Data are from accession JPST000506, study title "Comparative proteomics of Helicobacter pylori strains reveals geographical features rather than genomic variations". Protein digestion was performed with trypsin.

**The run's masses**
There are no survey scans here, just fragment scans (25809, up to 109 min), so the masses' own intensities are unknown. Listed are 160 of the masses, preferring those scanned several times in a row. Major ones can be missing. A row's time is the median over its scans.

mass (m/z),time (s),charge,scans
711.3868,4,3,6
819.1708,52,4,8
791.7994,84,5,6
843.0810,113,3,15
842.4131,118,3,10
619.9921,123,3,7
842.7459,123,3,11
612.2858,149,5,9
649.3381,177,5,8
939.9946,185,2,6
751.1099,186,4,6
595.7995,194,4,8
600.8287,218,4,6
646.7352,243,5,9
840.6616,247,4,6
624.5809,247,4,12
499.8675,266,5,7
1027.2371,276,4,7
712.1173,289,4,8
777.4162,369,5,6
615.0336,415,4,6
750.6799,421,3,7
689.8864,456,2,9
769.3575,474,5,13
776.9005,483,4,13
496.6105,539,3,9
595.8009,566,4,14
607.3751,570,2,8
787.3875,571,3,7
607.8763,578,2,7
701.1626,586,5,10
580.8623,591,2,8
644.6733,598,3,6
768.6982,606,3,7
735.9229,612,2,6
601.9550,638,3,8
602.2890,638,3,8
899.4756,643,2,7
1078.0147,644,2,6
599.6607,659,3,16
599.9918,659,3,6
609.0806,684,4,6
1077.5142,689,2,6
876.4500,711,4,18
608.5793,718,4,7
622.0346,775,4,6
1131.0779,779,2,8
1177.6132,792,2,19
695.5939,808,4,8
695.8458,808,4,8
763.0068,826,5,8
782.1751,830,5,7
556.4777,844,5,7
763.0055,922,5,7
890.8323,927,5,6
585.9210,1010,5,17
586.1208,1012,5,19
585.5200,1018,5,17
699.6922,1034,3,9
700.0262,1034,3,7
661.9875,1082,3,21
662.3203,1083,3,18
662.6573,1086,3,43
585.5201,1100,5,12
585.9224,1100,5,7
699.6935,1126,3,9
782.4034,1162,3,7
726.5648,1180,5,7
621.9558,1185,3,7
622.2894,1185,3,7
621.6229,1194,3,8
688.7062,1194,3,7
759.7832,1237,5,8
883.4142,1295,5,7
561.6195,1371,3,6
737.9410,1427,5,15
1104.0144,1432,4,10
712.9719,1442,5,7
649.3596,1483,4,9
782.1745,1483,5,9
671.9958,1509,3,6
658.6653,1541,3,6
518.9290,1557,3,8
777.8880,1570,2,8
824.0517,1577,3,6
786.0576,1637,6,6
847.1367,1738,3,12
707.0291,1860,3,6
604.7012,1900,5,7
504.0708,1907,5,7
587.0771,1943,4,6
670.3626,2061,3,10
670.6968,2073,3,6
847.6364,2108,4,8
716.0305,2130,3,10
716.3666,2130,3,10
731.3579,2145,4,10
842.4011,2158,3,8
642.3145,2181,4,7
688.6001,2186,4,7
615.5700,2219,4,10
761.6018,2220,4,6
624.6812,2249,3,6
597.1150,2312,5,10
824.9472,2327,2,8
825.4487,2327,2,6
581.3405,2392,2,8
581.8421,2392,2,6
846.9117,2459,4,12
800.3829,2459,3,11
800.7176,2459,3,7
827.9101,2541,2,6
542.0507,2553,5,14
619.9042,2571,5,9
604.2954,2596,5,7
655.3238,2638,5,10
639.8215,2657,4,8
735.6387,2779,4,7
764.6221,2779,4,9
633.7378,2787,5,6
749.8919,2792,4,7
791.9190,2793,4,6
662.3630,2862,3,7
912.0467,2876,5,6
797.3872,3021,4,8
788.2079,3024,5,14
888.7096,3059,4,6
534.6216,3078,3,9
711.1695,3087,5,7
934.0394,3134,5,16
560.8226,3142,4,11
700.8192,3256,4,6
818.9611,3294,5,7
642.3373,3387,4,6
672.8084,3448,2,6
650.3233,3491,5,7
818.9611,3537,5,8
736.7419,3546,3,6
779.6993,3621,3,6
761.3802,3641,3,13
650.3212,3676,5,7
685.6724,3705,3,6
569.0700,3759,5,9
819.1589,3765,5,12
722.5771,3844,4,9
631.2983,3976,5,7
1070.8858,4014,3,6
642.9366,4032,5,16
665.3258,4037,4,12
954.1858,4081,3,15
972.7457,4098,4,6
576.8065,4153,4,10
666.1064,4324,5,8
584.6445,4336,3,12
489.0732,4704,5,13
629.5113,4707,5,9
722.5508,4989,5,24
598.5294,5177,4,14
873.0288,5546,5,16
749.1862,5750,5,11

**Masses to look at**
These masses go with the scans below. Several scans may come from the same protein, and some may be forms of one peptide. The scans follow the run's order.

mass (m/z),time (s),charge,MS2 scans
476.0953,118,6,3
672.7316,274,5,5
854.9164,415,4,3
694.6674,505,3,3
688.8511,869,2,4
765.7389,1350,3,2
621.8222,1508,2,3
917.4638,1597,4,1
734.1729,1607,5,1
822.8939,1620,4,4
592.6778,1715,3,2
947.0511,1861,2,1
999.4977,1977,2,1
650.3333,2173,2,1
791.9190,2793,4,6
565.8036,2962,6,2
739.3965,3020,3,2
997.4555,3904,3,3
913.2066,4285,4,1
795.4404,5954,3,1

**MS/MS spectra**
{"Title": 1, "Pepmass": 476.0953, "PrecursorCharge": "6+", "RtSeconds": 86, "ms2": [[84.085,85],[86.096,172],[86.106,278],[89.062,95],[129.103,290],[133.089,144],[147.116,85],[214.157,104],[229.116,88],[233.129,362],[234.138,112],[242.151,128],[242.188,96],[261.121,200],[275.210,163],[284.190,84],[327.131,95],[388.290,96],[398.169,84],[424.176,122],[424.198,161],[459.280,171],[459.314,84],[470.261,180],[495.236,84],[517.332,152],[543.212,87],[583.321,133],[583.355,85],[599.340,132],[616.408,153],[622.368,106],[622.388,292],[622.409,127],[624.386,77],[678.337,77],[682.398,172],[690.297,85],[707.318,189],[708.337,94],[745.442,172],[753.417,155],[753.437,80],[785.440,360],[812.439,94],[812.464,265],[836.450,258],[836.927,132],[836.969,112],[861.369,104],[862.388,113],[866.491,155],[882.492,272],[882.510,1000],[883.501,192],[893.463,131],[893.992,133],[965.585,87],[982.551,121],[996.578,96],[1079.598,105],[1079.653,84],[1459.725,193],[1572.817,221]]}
Proposed sequence: not identified

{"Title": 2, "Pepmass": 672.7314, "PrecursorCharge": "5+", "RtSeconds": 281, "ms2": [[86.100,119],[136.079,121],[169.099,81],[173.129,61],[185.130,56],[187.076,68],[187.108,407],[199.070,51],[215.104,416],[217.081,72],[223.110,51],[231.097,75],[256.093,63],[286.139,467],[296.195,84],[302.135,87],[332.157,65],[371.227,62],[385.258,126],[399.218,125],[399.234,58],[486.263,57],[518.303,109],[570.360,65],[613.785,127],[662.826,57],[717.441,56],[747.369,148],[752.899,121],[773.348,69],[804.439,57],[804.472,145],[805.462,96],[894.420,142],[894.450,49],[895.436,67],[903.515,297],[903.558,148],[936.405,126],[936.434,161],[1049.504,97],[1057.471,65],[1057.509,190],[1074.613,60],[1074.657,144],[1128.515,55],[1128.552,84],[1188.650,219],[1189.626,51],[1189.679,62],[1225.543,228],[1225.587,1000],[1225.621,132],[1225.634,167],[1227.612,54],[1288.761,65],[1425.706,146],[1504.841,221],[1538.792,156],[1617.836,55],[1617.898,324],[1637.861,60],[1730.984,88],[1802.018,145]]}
Proposed sequence: LKEDAESYLGESVTEAVITVPAYFNDSQRK 90%
From: Chaperone protein DnaK (dnaK, P55994)
Labelled peaks:
518.303	y4+
747.369	y6+ +ND
894.450	y7+ +F
1057.509	y8+ +Y
1128.552	y9+ +A
1225.587	y10+ +P
662.826	y11++ +V
1425.706	y12+ +T
1538.792	y13+ +I
1637.861	y14+ +V
371.227	b3+ +LKE
486.263	b4+ +D
936.434	b8+
1049.504	b9+ +L
302.135	TEA internal
Probably co-isolated: DVAILSEVDGIVSFGKPIR, charge 3, m/z 672.37; its peaks: b2+ 215.104, b3+ 286.139, y3+ 385.258, y6+ 717.441, y7+ 804.472

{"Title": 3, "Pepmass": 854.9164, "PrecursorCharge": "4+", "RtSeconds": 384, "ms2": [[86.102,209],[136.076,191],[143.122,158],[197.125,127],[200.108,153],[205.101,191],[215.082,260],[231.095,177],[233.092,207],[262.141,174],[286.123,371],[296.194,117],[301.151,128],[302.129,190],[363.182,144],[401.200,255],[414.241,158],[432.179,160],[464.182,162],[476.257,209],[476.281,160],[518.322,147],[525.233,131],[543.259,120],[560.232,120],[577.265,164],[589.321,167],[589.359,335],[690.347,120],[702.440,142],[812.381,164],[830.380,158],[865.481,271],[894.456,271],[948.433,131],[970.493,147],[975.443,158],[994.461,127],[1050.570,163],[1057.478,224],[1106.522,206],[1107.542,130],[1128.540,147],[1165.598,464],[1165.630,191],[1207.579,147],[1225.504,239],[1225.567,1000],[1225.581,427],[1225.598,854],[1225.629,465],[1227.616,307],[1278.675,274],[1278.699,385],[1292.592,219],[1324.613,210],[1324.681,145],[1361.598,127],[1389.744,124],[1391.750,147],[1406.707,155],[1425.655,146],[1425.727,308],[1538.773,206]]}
Proposed sequence: [Carbamidomethyl]-LKEDAESYLGESVTEAVITVPAYFNDSQRK 15%; or LK[Carbamidomethyl]EDAESYLGESVTEAVITVPAYFNDSQRK 10%; or LKEDAE[Carbamidomethyl]SYLGESVTEAVITVPAYFNDSQRK 5%; or something else 70%
From: Chaperone protein DnaK (dnaK, P55994), if the peptide is right
Labelled peaks, taking the likeliest candidate:
894.456	y7+
1128.540	y9+ +AY
1225.598	y10+ +P
1324.681	y11+ +V
1425.727	y12+ +T
1538.773	y13+ +I
830.380	b7+
1106.522	b9+ +YL
1292.592	b11+ +GE
414.241	y3-NH3+
1207.579	y10-H2O+
363.182	b6-H2O++
812.381	b7-H2O+
975.443	b8-H2O+
1361.598	b12-H2O+
401.200	VTEA internal
136.076	imm. Y

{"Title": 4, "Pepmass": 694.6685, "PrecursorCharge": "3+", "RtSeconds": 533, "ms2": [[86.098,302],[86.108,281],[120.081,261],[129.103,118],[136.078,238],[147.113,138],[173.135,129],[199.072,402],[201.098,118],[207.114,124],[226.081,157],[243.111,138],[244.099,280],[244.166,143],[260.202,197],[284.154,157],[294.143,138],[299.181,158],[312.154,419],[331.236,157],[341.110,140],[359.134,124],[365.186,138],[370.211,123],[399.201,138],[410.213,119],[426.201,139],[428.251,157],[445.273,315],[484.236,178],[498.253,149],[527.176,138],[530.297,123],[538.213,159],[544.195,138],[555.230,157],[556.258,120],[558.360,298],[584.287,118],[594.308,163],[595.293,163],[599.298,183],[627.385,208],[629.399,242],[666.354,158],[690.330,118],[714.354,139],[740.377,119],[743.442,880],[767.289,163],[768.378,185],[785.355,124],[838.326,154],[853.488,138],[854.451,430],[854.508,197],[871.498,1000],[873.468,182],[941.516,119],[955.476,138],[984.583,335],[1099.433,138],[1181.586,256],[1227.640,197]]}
Proposed sequence: TN[Ammonia-loss]LNENDANEIQNAINALK 75%; or something else 25%
From: Chaperone protein DnaK (dnaK, P55994), if the peptide is right
Labelled peaks:
147.113	y1+ +K
260.202	y2+ +L
331.236	y3+ +A
445.273	y4+ +N
558.360	y5+ +I
629.399	y6+ +A
743.442	y7+ +N
871.498	y8+ +Q
984.583	y9+ +I
199.072	b2+ +TN[Ammonia-loss]
312.154	b3+ +L
426.201	b4+ +N
555.230	b5+ +E
129.103	y1-H2O+
428.251	y4-NH3+
294.143	b3-H2O+
538.213	b5-NH3+
767.289	b7-NH3+
838.326	b8-NH3+
243.111	QN internal
370.211	AINA internal
86.098	imm. L/I

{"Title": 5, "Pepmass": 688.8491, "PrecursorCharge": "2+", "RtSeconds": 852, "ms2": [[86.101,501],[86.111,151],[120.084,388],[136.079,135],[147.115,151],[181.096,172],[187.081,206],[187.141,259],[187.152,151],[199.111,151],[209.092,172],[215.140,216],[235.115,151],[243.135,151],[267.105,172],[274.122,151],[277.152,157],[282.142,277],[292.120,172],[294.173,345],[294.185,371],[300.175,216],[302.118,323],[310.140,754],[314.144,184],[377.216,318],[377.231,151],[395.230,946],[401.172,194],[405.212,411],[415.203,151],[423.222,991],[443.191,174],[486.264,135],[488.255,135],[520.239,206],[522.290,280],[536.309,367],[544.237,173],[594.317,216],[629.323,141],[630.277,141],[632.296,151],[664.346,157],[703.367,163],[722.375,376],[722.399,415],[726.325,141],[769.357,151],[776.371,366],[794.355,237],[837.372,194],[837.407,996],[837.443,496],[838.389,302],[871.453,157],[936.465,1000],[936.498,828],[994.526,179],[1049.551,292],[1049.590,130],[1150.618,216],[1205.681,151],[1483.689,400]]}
Proposed sequence: EPTLVDWLEFK 99%
From: Pseudouridine synthase (RGC53_02775, A0AAW8XF76)
Labelled peaks:
147.115	y1+ +K
294.185	y2+ +F
423.222	y3+ +E
536.309	y4+ +L
722.375	y5+ +W
837.407	y6+ +D
936.498	y7+ +V
1049.551	y8+ +L
1150.618	y9+ +T
277.152	y2-NH3+
405.212	y3-H2O+
209.092	b2-H2O+
310.140	b3-H2O+
522.290	b5-H2O+
199.111	a2+
544.237	DWLE internal

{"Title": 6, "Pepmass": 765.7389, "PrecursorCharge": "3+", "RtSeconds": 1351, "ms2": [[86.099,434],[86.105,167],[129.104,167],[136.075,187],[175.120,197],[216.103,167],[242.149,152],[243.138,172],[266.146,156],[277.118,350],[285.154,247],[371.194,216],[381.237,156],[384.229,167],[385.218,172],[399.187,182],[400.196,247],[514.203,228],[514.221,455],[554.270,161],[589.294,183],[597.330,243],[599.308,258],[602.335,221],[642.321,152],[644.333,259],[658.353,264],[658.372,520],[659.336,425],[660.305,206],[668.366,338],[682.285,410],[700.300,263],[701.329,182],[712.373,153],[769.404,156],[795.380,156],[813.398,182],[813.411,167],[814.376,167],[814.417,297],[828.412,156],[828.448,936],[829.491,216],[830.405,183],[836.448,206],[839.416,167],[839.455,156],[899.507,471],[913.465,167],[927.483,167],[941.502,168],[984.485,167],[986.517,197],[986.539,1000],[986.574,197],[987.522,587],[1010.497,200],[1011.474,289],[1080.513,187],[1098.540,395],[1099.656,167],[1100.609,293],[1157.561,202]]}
Proposed sequence: PSDVDSVILGNVLSAGLGQNIAR 85%; or something else 15%
From: a variant or close relative of Acetyl CoA acetyltransferase (BCM300_00725, A0A238GUZ9)
Labelled peaks:
175.120	y1+ +R
658.372	y6+
899.507	y9+ +AGL
986.539	y10+ +S
399.187	b4+
514.221	b5+ +D
813.398	b8+ +SVI
795.380	b8-H2O+
1080.513	b11-NH3+
371.194	a4+
242.149	AGL internal
285.154	LGN internal
86.099	imm. L/I

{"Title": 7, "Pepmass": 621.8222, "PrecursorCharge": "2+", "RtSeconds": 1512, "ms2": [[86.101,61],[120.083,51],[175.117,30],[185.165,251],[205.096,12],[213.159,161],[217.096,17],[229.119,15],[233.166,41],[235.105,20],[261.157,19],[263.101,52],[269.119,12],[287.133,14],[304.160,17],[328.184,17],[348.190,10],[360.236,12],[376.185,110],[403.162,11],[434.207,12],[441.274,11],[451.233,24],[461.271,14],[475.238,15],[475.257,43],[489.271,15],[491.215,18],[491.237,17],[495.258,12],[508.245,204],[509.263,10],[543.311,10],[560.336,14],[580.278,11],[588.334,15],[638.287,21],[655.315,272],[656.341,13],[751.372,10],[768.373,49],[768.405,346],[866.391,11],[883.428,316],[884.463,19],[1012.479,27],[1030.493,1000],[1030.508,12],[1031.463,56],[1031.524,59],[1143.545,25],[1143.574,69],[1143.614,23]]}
Proposed sequence: VLFDLFGFER 99%
From: a variant or close relative of Threonine synthase (thrC, O24924)
Labelled peaks:
175.117	y1+ +R
304.160	y2+ +E
451.233	y3+ +F
508.245	y4+ +G
655.315	y5+ +F
768.405	y6+ +L
883.428	y7+ +D
1030.493	y8+ +F
1143.574	y9+ +L
213.159	b2+ +VL
475.257	b4+ +FD
588.334	b5+ +L
287.133	y2-NH3+
434.207	y3-NH3+
491.215	y4-NH3+
638.287	y5-NH3+
751.372	y6-NH3+
376.185	y6-NH3++
866.391	y7-NH3+
1012.479	y8-H2O+
185.165	a2+
205.096	FG internal
235.105	FD-CO internal
261.157	LF internal
263.101	FD internal
489.271	LFDL internal
120.083	imm. F

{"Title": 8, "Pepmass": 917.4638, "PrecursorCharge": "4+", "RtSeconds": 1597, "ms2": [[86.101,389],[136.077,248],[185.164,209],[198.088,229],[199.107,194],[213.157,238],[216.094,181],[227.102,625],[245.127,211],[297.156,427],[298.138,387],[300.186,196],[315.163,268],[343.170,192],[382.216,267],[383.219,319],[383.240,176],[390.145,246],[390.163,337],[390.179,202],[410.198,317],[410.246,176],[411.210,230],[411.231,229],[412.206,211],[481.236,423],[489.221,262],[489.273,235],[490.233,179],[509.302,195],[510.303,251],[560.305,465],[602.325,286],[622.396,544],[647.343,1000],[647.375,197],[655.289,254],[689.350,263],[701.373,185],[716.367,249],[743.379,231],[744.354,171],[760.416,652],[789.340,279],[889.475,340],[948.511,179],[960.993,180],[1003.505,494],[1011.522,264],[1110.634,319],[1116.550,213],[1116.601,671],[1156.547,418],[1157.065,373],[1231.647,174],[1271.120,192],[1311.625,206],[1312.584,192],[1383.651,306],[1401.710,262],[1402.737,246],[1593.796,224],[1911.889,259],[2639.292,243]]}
Proposed sequence: QSVIVLPEYVINPFFHHNMGLDLNEISAQSVR 90%
From: Carbon-nitrogen hydrolase family protein (RGC53_01745, A0AAW8XDX6)
Labelled peaks:
489.273	y4+
560.305	y5+ +A
647.343	y6+ +S
760.416	y7+ +I
889.475	y8+ +E
1003.505	y9+ +N
1116.601	y10+ +L
1231.647	y11+ +D
1401.710	y13+ +GL
701.373	y13++
1156.547	y20++
216.094	b2+ +QS
315.163	b3+ +V
198.088	b2-H2O+
297.156	b3-H2O+
298.138	b3-NH3+
410.246	b4-H2O+
411.231	b4-NH3+
509.302	b5-H2O+
622.396	b6-H2O+
1011.522	b9-H2O+
1110.634	b10-H2O+
300.186	SVI internal
390.163	PEY internal
136.077	imm. Y

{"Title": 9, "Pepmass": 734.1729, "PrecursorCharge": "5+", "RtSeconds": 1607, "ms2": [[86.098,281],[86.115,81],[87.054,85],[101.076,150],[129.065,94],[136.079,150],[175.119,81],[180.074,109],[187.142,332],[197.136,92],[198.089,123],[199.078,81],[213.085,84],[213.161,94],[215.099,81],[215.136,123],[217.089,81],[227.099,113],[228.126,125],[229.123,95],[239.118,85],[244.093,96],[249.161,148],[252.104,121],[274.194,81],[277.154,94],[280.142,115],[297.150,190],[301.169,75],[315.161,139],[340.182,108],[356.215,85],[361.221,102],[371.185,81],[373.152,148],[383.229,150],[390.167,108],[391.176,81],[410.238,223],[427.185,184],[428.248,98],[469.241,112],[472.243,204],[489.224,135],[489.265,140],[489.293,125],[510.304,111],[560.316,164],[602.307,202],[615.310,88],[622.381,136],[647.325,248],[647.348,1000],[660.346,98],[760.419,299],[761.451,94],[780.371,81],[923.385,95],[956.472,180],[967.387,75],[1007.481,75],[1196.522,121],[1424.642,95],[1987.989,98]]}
The same neutral mass as scan 8, at another charge and at about the same time. Shared peaks include that scan's b3+, y5+, y6+ and y7+.
Proposed sequence: QSVIVLPEYVINPFFHHNMGLDLNEISAQSVR 60%; or something else 40%
From: Carbon-nitrogen hydrolase family protein (RGC53_01745, A0AAW8XDX6), if the peptide is right
Labelled peaks:
175.119	y1+ +R
361.221	y3+ +SV
560.316	y5+ +AQ
647.348	y6+ +S
760.419	y7+ +I
315.161	b3+ +QSV
428.248	b4+ +I
198.089	b2-H2O+
297.150	b3-H2O+
410.238	b4-H2O+
390.167	PEY internal
86.098	imm. L/I

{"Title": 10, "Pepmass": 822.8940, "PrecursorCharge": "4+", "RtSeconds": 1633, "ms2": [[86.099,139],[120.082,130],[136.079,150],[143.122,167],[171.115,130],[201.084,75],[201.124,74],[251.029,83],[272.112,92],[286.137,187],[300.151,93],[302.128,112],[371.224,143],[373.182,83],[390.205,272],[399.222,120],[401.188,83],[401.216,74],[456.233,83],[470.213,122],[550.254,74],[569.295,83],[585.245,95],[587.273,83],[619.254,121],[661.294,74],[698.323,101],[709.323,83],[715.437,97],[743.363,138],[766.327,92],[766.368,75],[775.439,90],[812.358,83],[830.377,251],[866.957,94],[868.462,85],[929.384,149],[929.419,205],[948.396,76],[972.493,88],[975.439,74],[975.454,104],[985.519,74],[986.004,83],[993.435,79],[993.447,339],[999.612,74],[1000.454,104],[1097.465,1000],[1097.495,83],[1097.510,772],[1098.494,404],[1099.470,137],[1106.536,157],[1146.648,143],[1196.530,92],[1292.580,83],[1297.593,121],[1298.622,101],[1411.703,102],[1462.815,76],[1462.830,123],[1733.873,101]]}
Proposed sequence: [Carbamidomethyl]-LKEDAESYLGESVTEAVITVPAYFNDSQR 30%; or something else 70%
From: Chaperone protein DnaK (dnaK, P55994), if the peptide is right
Labelled peaks:
390.205	y3+ +SQR
929.419	y7+
1000.454	y8+ +A
1097.495	y9+ +P
1297.593	y11+ +TV
171.115	b1+ +[Carbamidomethyl]-L
743.363	b6+
830.377	b7+ +S
993.447	b8+ +Y
1106.536	b9+ +L
1292.580	b11+ +GE
373.182	y3-NH3+
975.439	b8-H2O+
86.099	imm. L/I
120.082	imm. F

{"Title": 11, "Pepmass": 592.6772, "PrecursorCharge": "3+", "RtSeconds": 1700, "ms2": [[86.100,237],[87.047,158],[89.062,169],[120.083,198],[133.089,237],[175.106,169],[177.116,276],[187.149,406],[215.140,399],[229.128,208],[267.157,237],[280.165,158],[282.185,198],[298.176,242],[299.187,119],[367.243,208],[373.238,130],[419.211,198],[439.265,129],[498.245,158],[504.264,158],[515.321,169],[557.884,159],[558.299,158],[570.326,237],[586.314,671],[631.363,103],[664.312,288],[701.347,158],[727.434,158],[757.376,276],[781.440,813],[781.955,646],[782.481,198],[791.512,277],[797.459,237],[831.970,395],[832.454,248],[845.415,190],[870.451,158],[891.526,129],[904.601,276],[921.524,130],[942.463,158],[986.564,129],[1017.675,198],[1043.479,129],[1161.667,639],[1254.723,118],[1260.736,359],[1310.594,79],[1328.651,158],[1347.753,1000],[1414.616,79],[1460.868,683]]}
Proposed sequence: ITTLSVASLFAEVIRR 90%
From: Ribose-phosphate pyrophosphokinase (prs, Q9ZLA1)
Labelled peaks:
1161.667	y10+
1260.736	y11+ +V
1347.753	y12+ +S
1460.868	y13+ +L
781.440	y14++ +T
831.970	y15++ +T
215.140	b2+ +IT
986.564	y8-NH3+
298.176	b3-H2O+
120.083	imm. F

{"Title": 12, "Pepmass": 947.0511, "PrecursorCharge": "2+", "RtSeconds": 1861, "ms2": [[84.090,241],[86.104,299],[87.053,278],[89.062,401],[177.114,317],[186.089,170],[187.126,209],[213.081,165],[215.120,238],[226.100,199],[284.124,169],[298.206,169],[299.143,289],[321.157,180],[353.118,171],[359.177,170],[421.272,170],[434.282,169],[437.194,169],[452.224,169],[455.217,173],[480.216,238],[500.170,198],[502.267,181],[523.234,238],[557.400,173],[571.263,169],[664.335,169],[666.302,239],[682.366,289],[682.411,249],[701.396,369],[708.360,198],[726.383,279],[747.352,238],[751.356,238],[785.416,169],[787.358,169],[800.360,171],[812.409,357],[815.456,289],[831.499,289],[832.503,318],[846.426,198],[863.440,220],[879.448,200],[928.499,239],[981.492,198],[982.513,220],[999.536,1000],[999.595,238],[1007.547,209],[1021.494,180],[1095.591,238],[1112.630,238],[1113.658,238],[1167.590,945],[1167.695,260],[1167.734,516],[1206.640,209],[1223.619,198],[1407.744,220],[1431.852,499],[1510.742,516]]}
Proposed sequence: KYGIYTPIASELALLLK 90%
From: Glycerol-3-phosphate dehydrogenase [NAD(P)+] (gpsA, O25614)
Labelled peaks:
557.400	y5+
1167.734	y11+
1431.852	y13+ +YT
726.383	b6+
1007.547	b9+ +PIA
1223.619	b11+ +SE
1407.744	b13+ +LA
708.360	b6-H2O+

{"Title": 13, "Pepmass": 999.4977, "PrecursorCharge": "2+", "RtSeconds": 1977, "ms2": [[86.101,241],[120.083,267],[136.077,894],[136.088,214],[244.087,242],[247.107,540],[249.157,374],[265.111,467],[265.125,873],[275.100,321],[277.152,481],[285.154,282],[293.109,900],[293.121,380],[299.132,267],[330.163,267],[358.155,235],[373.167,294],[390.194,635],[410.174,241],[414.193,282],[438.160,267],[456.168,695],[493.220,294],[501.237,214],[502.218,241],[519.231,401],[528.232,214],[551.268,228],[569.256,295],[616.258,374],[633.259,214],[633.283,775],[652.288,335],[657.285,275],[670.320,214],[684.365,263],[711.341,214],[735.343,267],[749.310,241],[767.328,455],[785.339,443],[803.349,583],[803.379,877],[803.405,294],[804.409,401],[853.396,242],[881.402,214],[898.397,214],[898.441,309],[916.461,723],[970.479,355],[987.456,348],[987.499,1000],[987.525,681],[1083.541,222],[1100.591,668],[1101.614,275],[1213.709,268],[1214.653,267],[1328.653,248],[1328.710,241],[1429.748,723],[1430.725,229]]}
Proposed sequence: EYYLTDLIALGINENEK 99%
From: Bifunctional protein GlmU (glmU, A0A1A9HDG3)
Labelled peaks:
390.194	y3+ +NEK
519.231	y4+ +E
633.283	y5+ +N
803.379	y7+ +GI
916.461	y8+ +L
987.499	y9+ +A
1100.591	y10+ +I
1328.710	y12+ +DL
1429.748	y13+ +T
293.109	b2+ +EY
456.168	b3+ +Y
569.256	b4+ +L
670.320	b5+ +T
785.339	b6+ +D
898.397	b7+ +L
373.167	y3-NH3+
501.237	y4-H2O+
502.218	y4-NH3+
616.258	y5-NH3+
898.441	y8-H2O+
970.479	y9-NH3+
1083.541	y10-NH3+
275.100	b2-H2O+
438.160	b3-H2O+
652.288	b5-H2O+
767.328	b6-H2O+
265.111	a2+
249.157	YL-CO internal
277.152	YL internal
285.154	GIN internal
330.163	LTD internal
414.193	GINE internal
136.077	imm. Y

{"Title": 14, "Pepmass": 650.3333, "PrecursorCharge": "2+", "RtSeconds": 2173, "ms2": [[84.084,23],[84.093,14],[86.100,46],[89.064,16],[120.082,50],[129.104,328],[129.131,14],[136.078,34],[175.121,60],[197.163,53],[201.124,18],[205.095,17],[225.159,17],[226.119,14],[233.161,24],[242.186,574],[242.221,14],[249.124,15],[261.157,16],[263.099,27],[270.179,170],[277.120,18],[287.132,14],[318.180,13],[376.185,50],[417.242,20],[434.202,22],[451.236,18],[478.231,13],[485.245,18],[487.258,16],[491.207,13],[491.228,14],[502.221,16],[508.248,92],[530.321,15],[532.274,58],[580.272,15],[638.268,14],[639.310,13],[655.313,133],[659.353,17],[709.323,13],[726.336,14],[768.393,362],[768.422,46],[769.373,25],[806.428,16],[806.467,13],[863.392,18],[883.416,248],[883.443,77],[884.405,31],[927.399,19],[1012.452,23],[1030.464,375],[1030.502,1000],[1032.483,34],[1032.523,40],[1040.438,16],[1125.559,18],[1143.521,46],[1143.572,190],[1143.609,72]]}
Compared with scan 7, this peptide measures about 57.02 Da heavier. Recurring here: that scan's y1+, y3+, y4+, y5+, y6+, y7+, y8+ and y9+. Moved by the same mass: that scan's b2+ to 270.179, b4+ to 532.274.
Proposed sequence: [Carbamidomethyl]-VLFDLFGFER 90%
From: a variant or close relative of Threonine synthase (thrC, O24924)
Labelled peaks:
175.121	y1+ +R
451.236	y3+ +FE
508.248	y4+ +G
655.313	y5+ +F
768.393	y6+ +L
883.443	y7+ +D
1030.502	y8+ +F
1143.572	y9+ +L
270.179	b2+ +[Carbamidomethyl]-VL
417.242	b3+ +F
532.274	b4+ +D
1125.559	b9+
287.132	y2-NH3+
434.202	y3-NH3+
491.228	y4-NH3+
376.185	y6-NH3++
129.104	a1+
242.186	a2+
205.095	FG internal
261.157	LF internal
263.099	FD internal
318.180	LFG internal
120.082	imm. F

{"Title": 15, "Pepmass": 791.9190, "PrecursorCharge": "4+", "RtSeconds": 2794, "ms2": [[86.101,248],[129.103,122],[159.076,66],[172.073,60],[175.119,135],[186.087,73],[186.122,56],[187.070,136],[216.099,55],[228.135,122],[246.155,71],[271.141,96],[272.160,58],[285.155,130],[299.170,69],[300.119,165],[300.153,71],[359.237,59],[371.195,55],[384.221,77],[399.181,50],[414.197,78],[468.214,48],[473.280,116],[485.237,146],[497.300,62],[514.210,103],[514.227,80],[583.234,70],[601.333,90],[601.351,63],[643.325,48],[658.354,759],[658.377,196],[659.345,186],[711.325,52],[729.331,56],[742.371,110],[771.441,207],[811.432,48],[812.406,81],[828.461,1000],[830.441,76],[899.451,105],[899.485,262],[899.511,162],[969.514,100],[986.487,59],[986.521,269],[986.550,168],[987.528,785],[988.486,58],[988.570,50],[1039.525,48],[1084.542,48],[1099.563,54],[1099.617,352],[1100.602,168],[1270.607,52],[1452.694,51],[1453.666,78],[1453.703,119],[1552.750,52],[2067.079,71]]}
Relative to scan 6, this peptide measures about 869.45 Da heavier. Shared peaks include scan 6's y1+, y9+ and y10+.
Proposed sequence: DALNASGLKPSDVDSVILGNVLSAGLGQNIAR 99%
From: a variant or close relative of Acetyl CoA acetyltransferase (BCM300_00725, A0A238GUZ9)
Labelled peaks:
175.119	y1+ +R
246.155	y2+ +A
359.237	y3+ +I
473.280	y4+ +N
601.333	y5+ +Q
658.354	y6+ +G
771.441	y7+ +L
828.461	y8+ +G
899.511	y9+ +A
986.550	y10+ +S
1099.617	y11+ +L
187.070	b2+ +DA
300.153	b3+ +L
414.197	b4+ +N
485.237	b5+ +A
742.371	b8+ +SGL
811.432	y8-NH3+
969.514	y10-NH3+
468.214	b5-NH3+
1452.694	b15-H2O+
1453.666	b15-NH3+
1552.750	b16-NH3+
159.076	a2+
272.160	a3+
186.087	NA internal
216.099	ASG internal
228.135	LN internal
271.141	GNV internal
285.155	LGN internal
299.170	ALN internal
300.119	PSD internal
384.221	LGNV internal
514.210	PSDVD internal

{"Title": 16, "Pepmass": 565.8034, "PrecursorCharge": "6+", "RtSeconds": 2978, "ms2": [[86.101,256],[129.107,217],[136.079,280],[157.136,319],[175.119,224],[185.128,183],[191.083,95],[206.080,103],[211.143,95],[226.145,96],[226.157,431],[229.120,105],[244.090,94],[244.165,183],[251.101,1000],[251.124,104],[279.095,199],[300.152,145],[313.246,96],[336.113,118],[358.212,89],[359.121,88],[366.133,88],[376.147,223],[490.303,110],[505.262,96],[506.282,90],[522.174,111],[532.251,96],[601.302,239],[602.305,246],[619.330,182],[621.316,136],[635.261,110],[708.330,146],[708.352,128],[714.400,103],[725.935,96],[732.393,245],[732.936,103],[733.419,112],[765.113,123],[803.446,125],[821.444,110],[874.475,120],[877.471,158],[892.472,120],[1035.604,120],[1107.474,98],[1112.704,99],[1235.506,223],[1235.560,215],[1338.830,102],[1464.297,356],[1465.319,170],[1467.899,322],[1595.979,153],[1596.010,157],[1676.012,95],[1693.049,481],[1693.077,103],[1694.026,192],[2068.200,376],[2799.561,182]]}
Proposed sequence: unidentified

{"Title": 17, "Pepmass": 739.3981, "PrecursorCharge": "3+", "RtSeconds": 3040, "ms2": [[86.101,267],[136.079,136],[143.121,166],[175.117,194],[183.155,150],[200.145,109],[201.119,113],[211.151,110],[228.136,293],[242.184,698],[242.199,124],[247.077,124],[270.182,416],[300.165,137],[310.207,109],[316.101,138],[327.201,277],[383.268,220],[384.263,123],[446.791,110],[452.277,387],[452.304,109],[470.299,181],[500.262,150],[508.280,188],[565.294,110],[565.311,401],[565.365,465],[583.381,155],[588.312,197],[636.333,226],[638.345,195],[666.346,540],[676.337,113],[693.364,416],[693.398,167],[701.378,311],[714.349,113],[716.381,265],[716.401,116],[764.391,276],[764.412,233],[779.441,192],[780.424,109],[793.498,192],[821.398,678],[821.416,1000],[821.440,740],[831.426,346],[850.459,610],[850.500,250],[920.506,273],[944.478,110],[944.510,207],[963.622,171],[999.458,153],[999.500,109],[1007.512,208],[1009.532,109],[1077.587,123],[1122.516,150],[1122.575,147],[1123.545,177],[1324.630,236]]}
Proposed sequence: no confident match

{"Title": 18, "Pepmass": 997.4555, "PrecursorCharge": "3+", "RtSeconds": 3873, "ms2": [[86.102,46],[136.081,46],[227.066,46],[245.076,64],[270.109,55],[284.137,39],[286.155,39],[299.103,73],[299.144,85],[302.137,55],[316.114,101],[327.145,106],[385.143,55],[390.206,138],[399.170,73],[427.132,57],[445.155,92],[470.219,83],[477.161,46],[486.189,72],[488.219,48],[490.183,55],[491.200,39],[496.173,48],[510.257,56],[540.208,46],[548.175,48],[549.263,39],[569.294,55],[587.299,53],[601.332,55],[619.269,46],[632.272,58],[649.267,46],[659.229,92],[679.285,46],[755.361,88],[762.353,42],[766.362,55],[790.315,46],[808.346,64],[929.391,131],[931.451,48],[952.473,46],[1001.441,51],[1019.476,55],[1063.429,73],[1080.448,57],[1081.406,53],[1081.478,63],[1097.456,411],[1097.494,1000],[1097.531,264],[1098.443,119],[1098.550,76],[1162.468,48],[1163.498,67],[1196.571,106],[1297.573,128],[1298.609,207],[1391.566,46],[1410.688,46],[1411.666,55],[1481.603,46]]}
Proposed sequence: EDAESYLGESVTEAVITVPAYFNDSQR 90%
From: Chaperone protein DnaK (dnaK, P55994)
Labelled peaks:
390.206	y3+ +SQR
619.269	y5+ +ND
766.362	y6+ +F
1097.494	y9+ +PAY
549.263	y9++
1196.571	y10+ +V
1410.688	y12+ +IT
245.076	b2+ +ED
316.114	b3+ +A
445.155	b4+ +E
808.346	b7+ +SYL
1481.603	b14+
286.155	y2-NH3+
488.219	y4-NH3+
227.066	b2-H2O+
790.315	b7-H2O+
1063.429	b10-H2O+
1162.468	b11-H2O+
540.208	YFND internal

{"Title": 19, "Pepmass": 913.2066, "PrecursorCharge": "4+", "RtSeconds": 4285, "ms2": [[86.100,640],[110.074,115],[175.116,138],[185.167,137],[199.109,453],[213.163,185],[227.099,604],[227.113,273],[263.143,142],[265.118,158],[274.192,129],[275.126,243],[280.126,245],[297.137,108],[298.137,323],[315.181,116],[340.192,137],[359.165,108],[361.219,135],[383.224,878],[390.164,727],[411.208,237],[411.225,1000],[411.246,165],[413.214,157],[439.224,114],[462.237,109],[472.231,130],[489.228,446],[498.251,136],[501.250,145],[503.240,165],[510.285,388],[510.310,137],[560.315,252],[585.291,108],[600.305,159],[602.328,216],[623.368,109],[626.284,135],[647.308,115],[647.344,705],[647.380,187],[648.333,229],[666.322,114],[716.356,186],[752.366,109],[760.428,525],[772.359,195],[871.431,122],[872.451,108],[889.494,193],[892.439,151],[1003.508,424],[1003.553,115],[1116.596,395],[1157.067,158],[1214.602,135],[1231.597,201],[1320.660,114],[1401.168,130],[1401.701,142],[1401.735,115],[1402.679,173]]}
Against scan 8, this peptide measures about 17.03 Da lighter. The peaks in common include scan 8's y5+, y6+, y7+, y9+, y10+ and y13+. Moved by the same mass: scan 8's b3+ to 298.137.
Proposed sequence: [Gln->pyro-Glu]-QSVIVLPEYVINPFFHHNMGLDLNEISAQSVR 90%
From: Carbon-nitrogen hydrolase family protein (RGC53_01745, A0AAW8XDX6)
Labelled peaks:
175.116	y1+ +R
274.192	y2+ +V
361.219	y3+ +S
560.315	y5+ +AQ
647.344	y6+ +S
760.428	y7+ +I
1003.508	y9+ +NE
1116.596	y10+ +L
1401.735	y13+ +GLD
892.439	y16++ +HNM
1401.168	y24++
298.137	b3+ +[Gln->pyro-Glu]-QSV
411.225	b4+ +I
510.285	b5+ +V
623.368	b6+ +L
872.451	y8-NH3+
1214.602	y11-NH3+
280.126	b3-H2O+
383.224	a4+
390.164	PEY internal
489.228	PEYV internal
716.356	PEYVIN internal
110.074	imm. H

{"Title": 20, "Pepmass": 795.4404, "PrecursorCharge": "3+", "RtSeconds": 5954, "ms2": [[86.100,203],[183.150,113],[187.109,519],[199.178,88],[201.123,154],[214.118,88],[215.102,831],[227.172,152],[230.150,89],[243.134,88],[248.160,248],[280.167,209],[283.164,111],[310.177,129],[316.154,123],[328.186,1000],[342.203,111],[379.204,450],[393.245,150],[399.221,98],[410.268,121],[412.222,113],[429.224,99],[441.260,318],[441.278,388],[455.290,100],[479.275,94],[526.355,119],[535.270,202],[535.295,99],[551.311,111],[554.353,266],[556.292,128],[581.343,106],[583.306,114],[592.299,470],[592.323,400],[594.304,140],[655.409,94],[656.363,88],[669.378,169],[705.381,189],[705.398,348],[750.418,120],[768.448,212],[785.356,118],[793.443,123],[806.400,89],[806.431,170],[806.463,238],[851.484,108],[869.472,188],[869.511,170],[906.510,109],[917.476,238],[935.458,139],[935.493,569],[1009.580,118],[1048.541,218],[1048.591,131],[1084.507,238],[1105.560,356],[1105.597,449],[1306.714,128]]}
Proposed sequence: DVLLLDVTPLSLGIETLGGVMTK 99%
From: Chaperone protein DnaK (dnaK, P55994)
Labelled peaks:
248.160	y2+ +TK
379.204	y3+ +M
535.295	y5+ +GV
592.323	y6+ +G
705.398	y7+ +L
806.431	y8+ +T
935.493	y9+ +E
1048.591	y10+ +I
1105.597	y11+ +G
215.102	b2+ +DV
328.186	b3+ +L
441.278	b4+ +L
554.353	b5+ +L
669.378	b6+ +D
768.448	b7+ +V
869.511	b8+ +T
230.150	y2-H2O+
917.476	y9-H2O+
310.177	b3-H2O+
851.484	b8-H2O+
187.109	a2+
201.123	VT internal
214.118	GGV internal
243.134	IE internal
316.154	DVT internal
342.203	LLD internal
455.290	LLLD internal

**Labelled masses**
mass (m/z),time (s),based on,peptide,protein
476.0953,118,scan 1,no label,-
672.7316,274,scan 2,LKEDAESYLGESVTEAVITVPAYFNDSQRK,dnaK
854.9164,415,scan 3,[Carbamidomethyl]-LKEDAESYLGESVTEAVITVPAYFNDSQRK (only a guess),"dnaK, if the peptide is right"
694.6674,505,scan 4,TN[Ammonia-loss]LNENDANEIQNAINALK (uncertain),"dnaK, if the peptide is right"
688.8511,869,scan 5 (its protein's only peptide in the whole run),EPTLVDWLEFK,Pseudouridine synthase (A0AAW8XF76) (rests on one peptide)
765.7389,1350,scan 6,PSDVDSVILGNVLSAGLGQNIAR,a variant or close relative of Acetyl CoA acetyltransferase (A0A238GUZ9)
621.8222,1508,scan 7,VLFDLFGFER,a variant or close relative of thrC
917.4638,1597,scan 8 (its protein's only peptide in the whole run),QSVIVLPEYVINPFFHHNMGLDLNEISAQSVR,Carbon-nitrogen hydrolase family protein (A0AAW8XDX6) (rests on one peptide)
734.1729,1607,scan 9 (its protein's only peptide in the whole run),QSVIVLPEYVINPFFHHNMGLDLNEISAQSVR (uncertain),"Carbon-nitrogen hydrolase family protein (A0AAW8XDX6), if the peptide is right (rests on one peptide)"
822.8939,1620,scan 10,[Carbamidomethyl]-LKEDAESYLGESVTEAVITVPAYFNDSQR (only a guess),"dnaK, if the peptide is right"
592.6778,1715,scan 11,ITTLSVASLFAEVIRR,prs
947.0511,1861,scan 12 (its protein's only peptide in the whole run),KYGIYTPIASELALLLK,gpsA (rests on one peptide)
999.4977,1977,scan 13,EYYLTDLIALGINENEK,glmU
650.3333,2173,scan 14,[Carbamidomethyl]-VLFDLFGFER,a variant or close relative of thrC
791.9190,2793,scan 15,DALNASGLKPSDVDSVILGNVLSAGLGQNIAR,a variant or close relative of Acetyl CoA acetyltransferase (A0A238GUZ9)
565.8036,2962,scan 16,no label,-
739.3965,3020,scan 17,no label,-
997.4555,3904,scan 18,EDAESYLGESVTEAVITVPAYFNDSQR,dnaK
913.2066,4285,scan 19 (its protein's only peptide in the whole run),[Gln->pyro-Glu]-QSVIVLPEYVINPFFHHNMGLDLNEISAQSVR,Carbon-nitrogen hydrolase family protein (A0AAW8XDX6) (rests on one peptide)
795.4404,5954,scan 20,DVLLLDVTPLSLGIETLGGVMTK,dnaK

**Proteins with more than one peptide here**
- Scans 2, 18 and 20: 3 peptides of Chaperone protein DnaK (dnaK, P55994). These scans cover residues 122-151 and 382-404 of its 620 residues. Scans 3, 4 and 10 may belong here too.
- Scans 6 and 15: 2 peptides of Acetyl CoA acetyltransferase (BCM300_00725, A0A238GUZ9) or of its close relatives.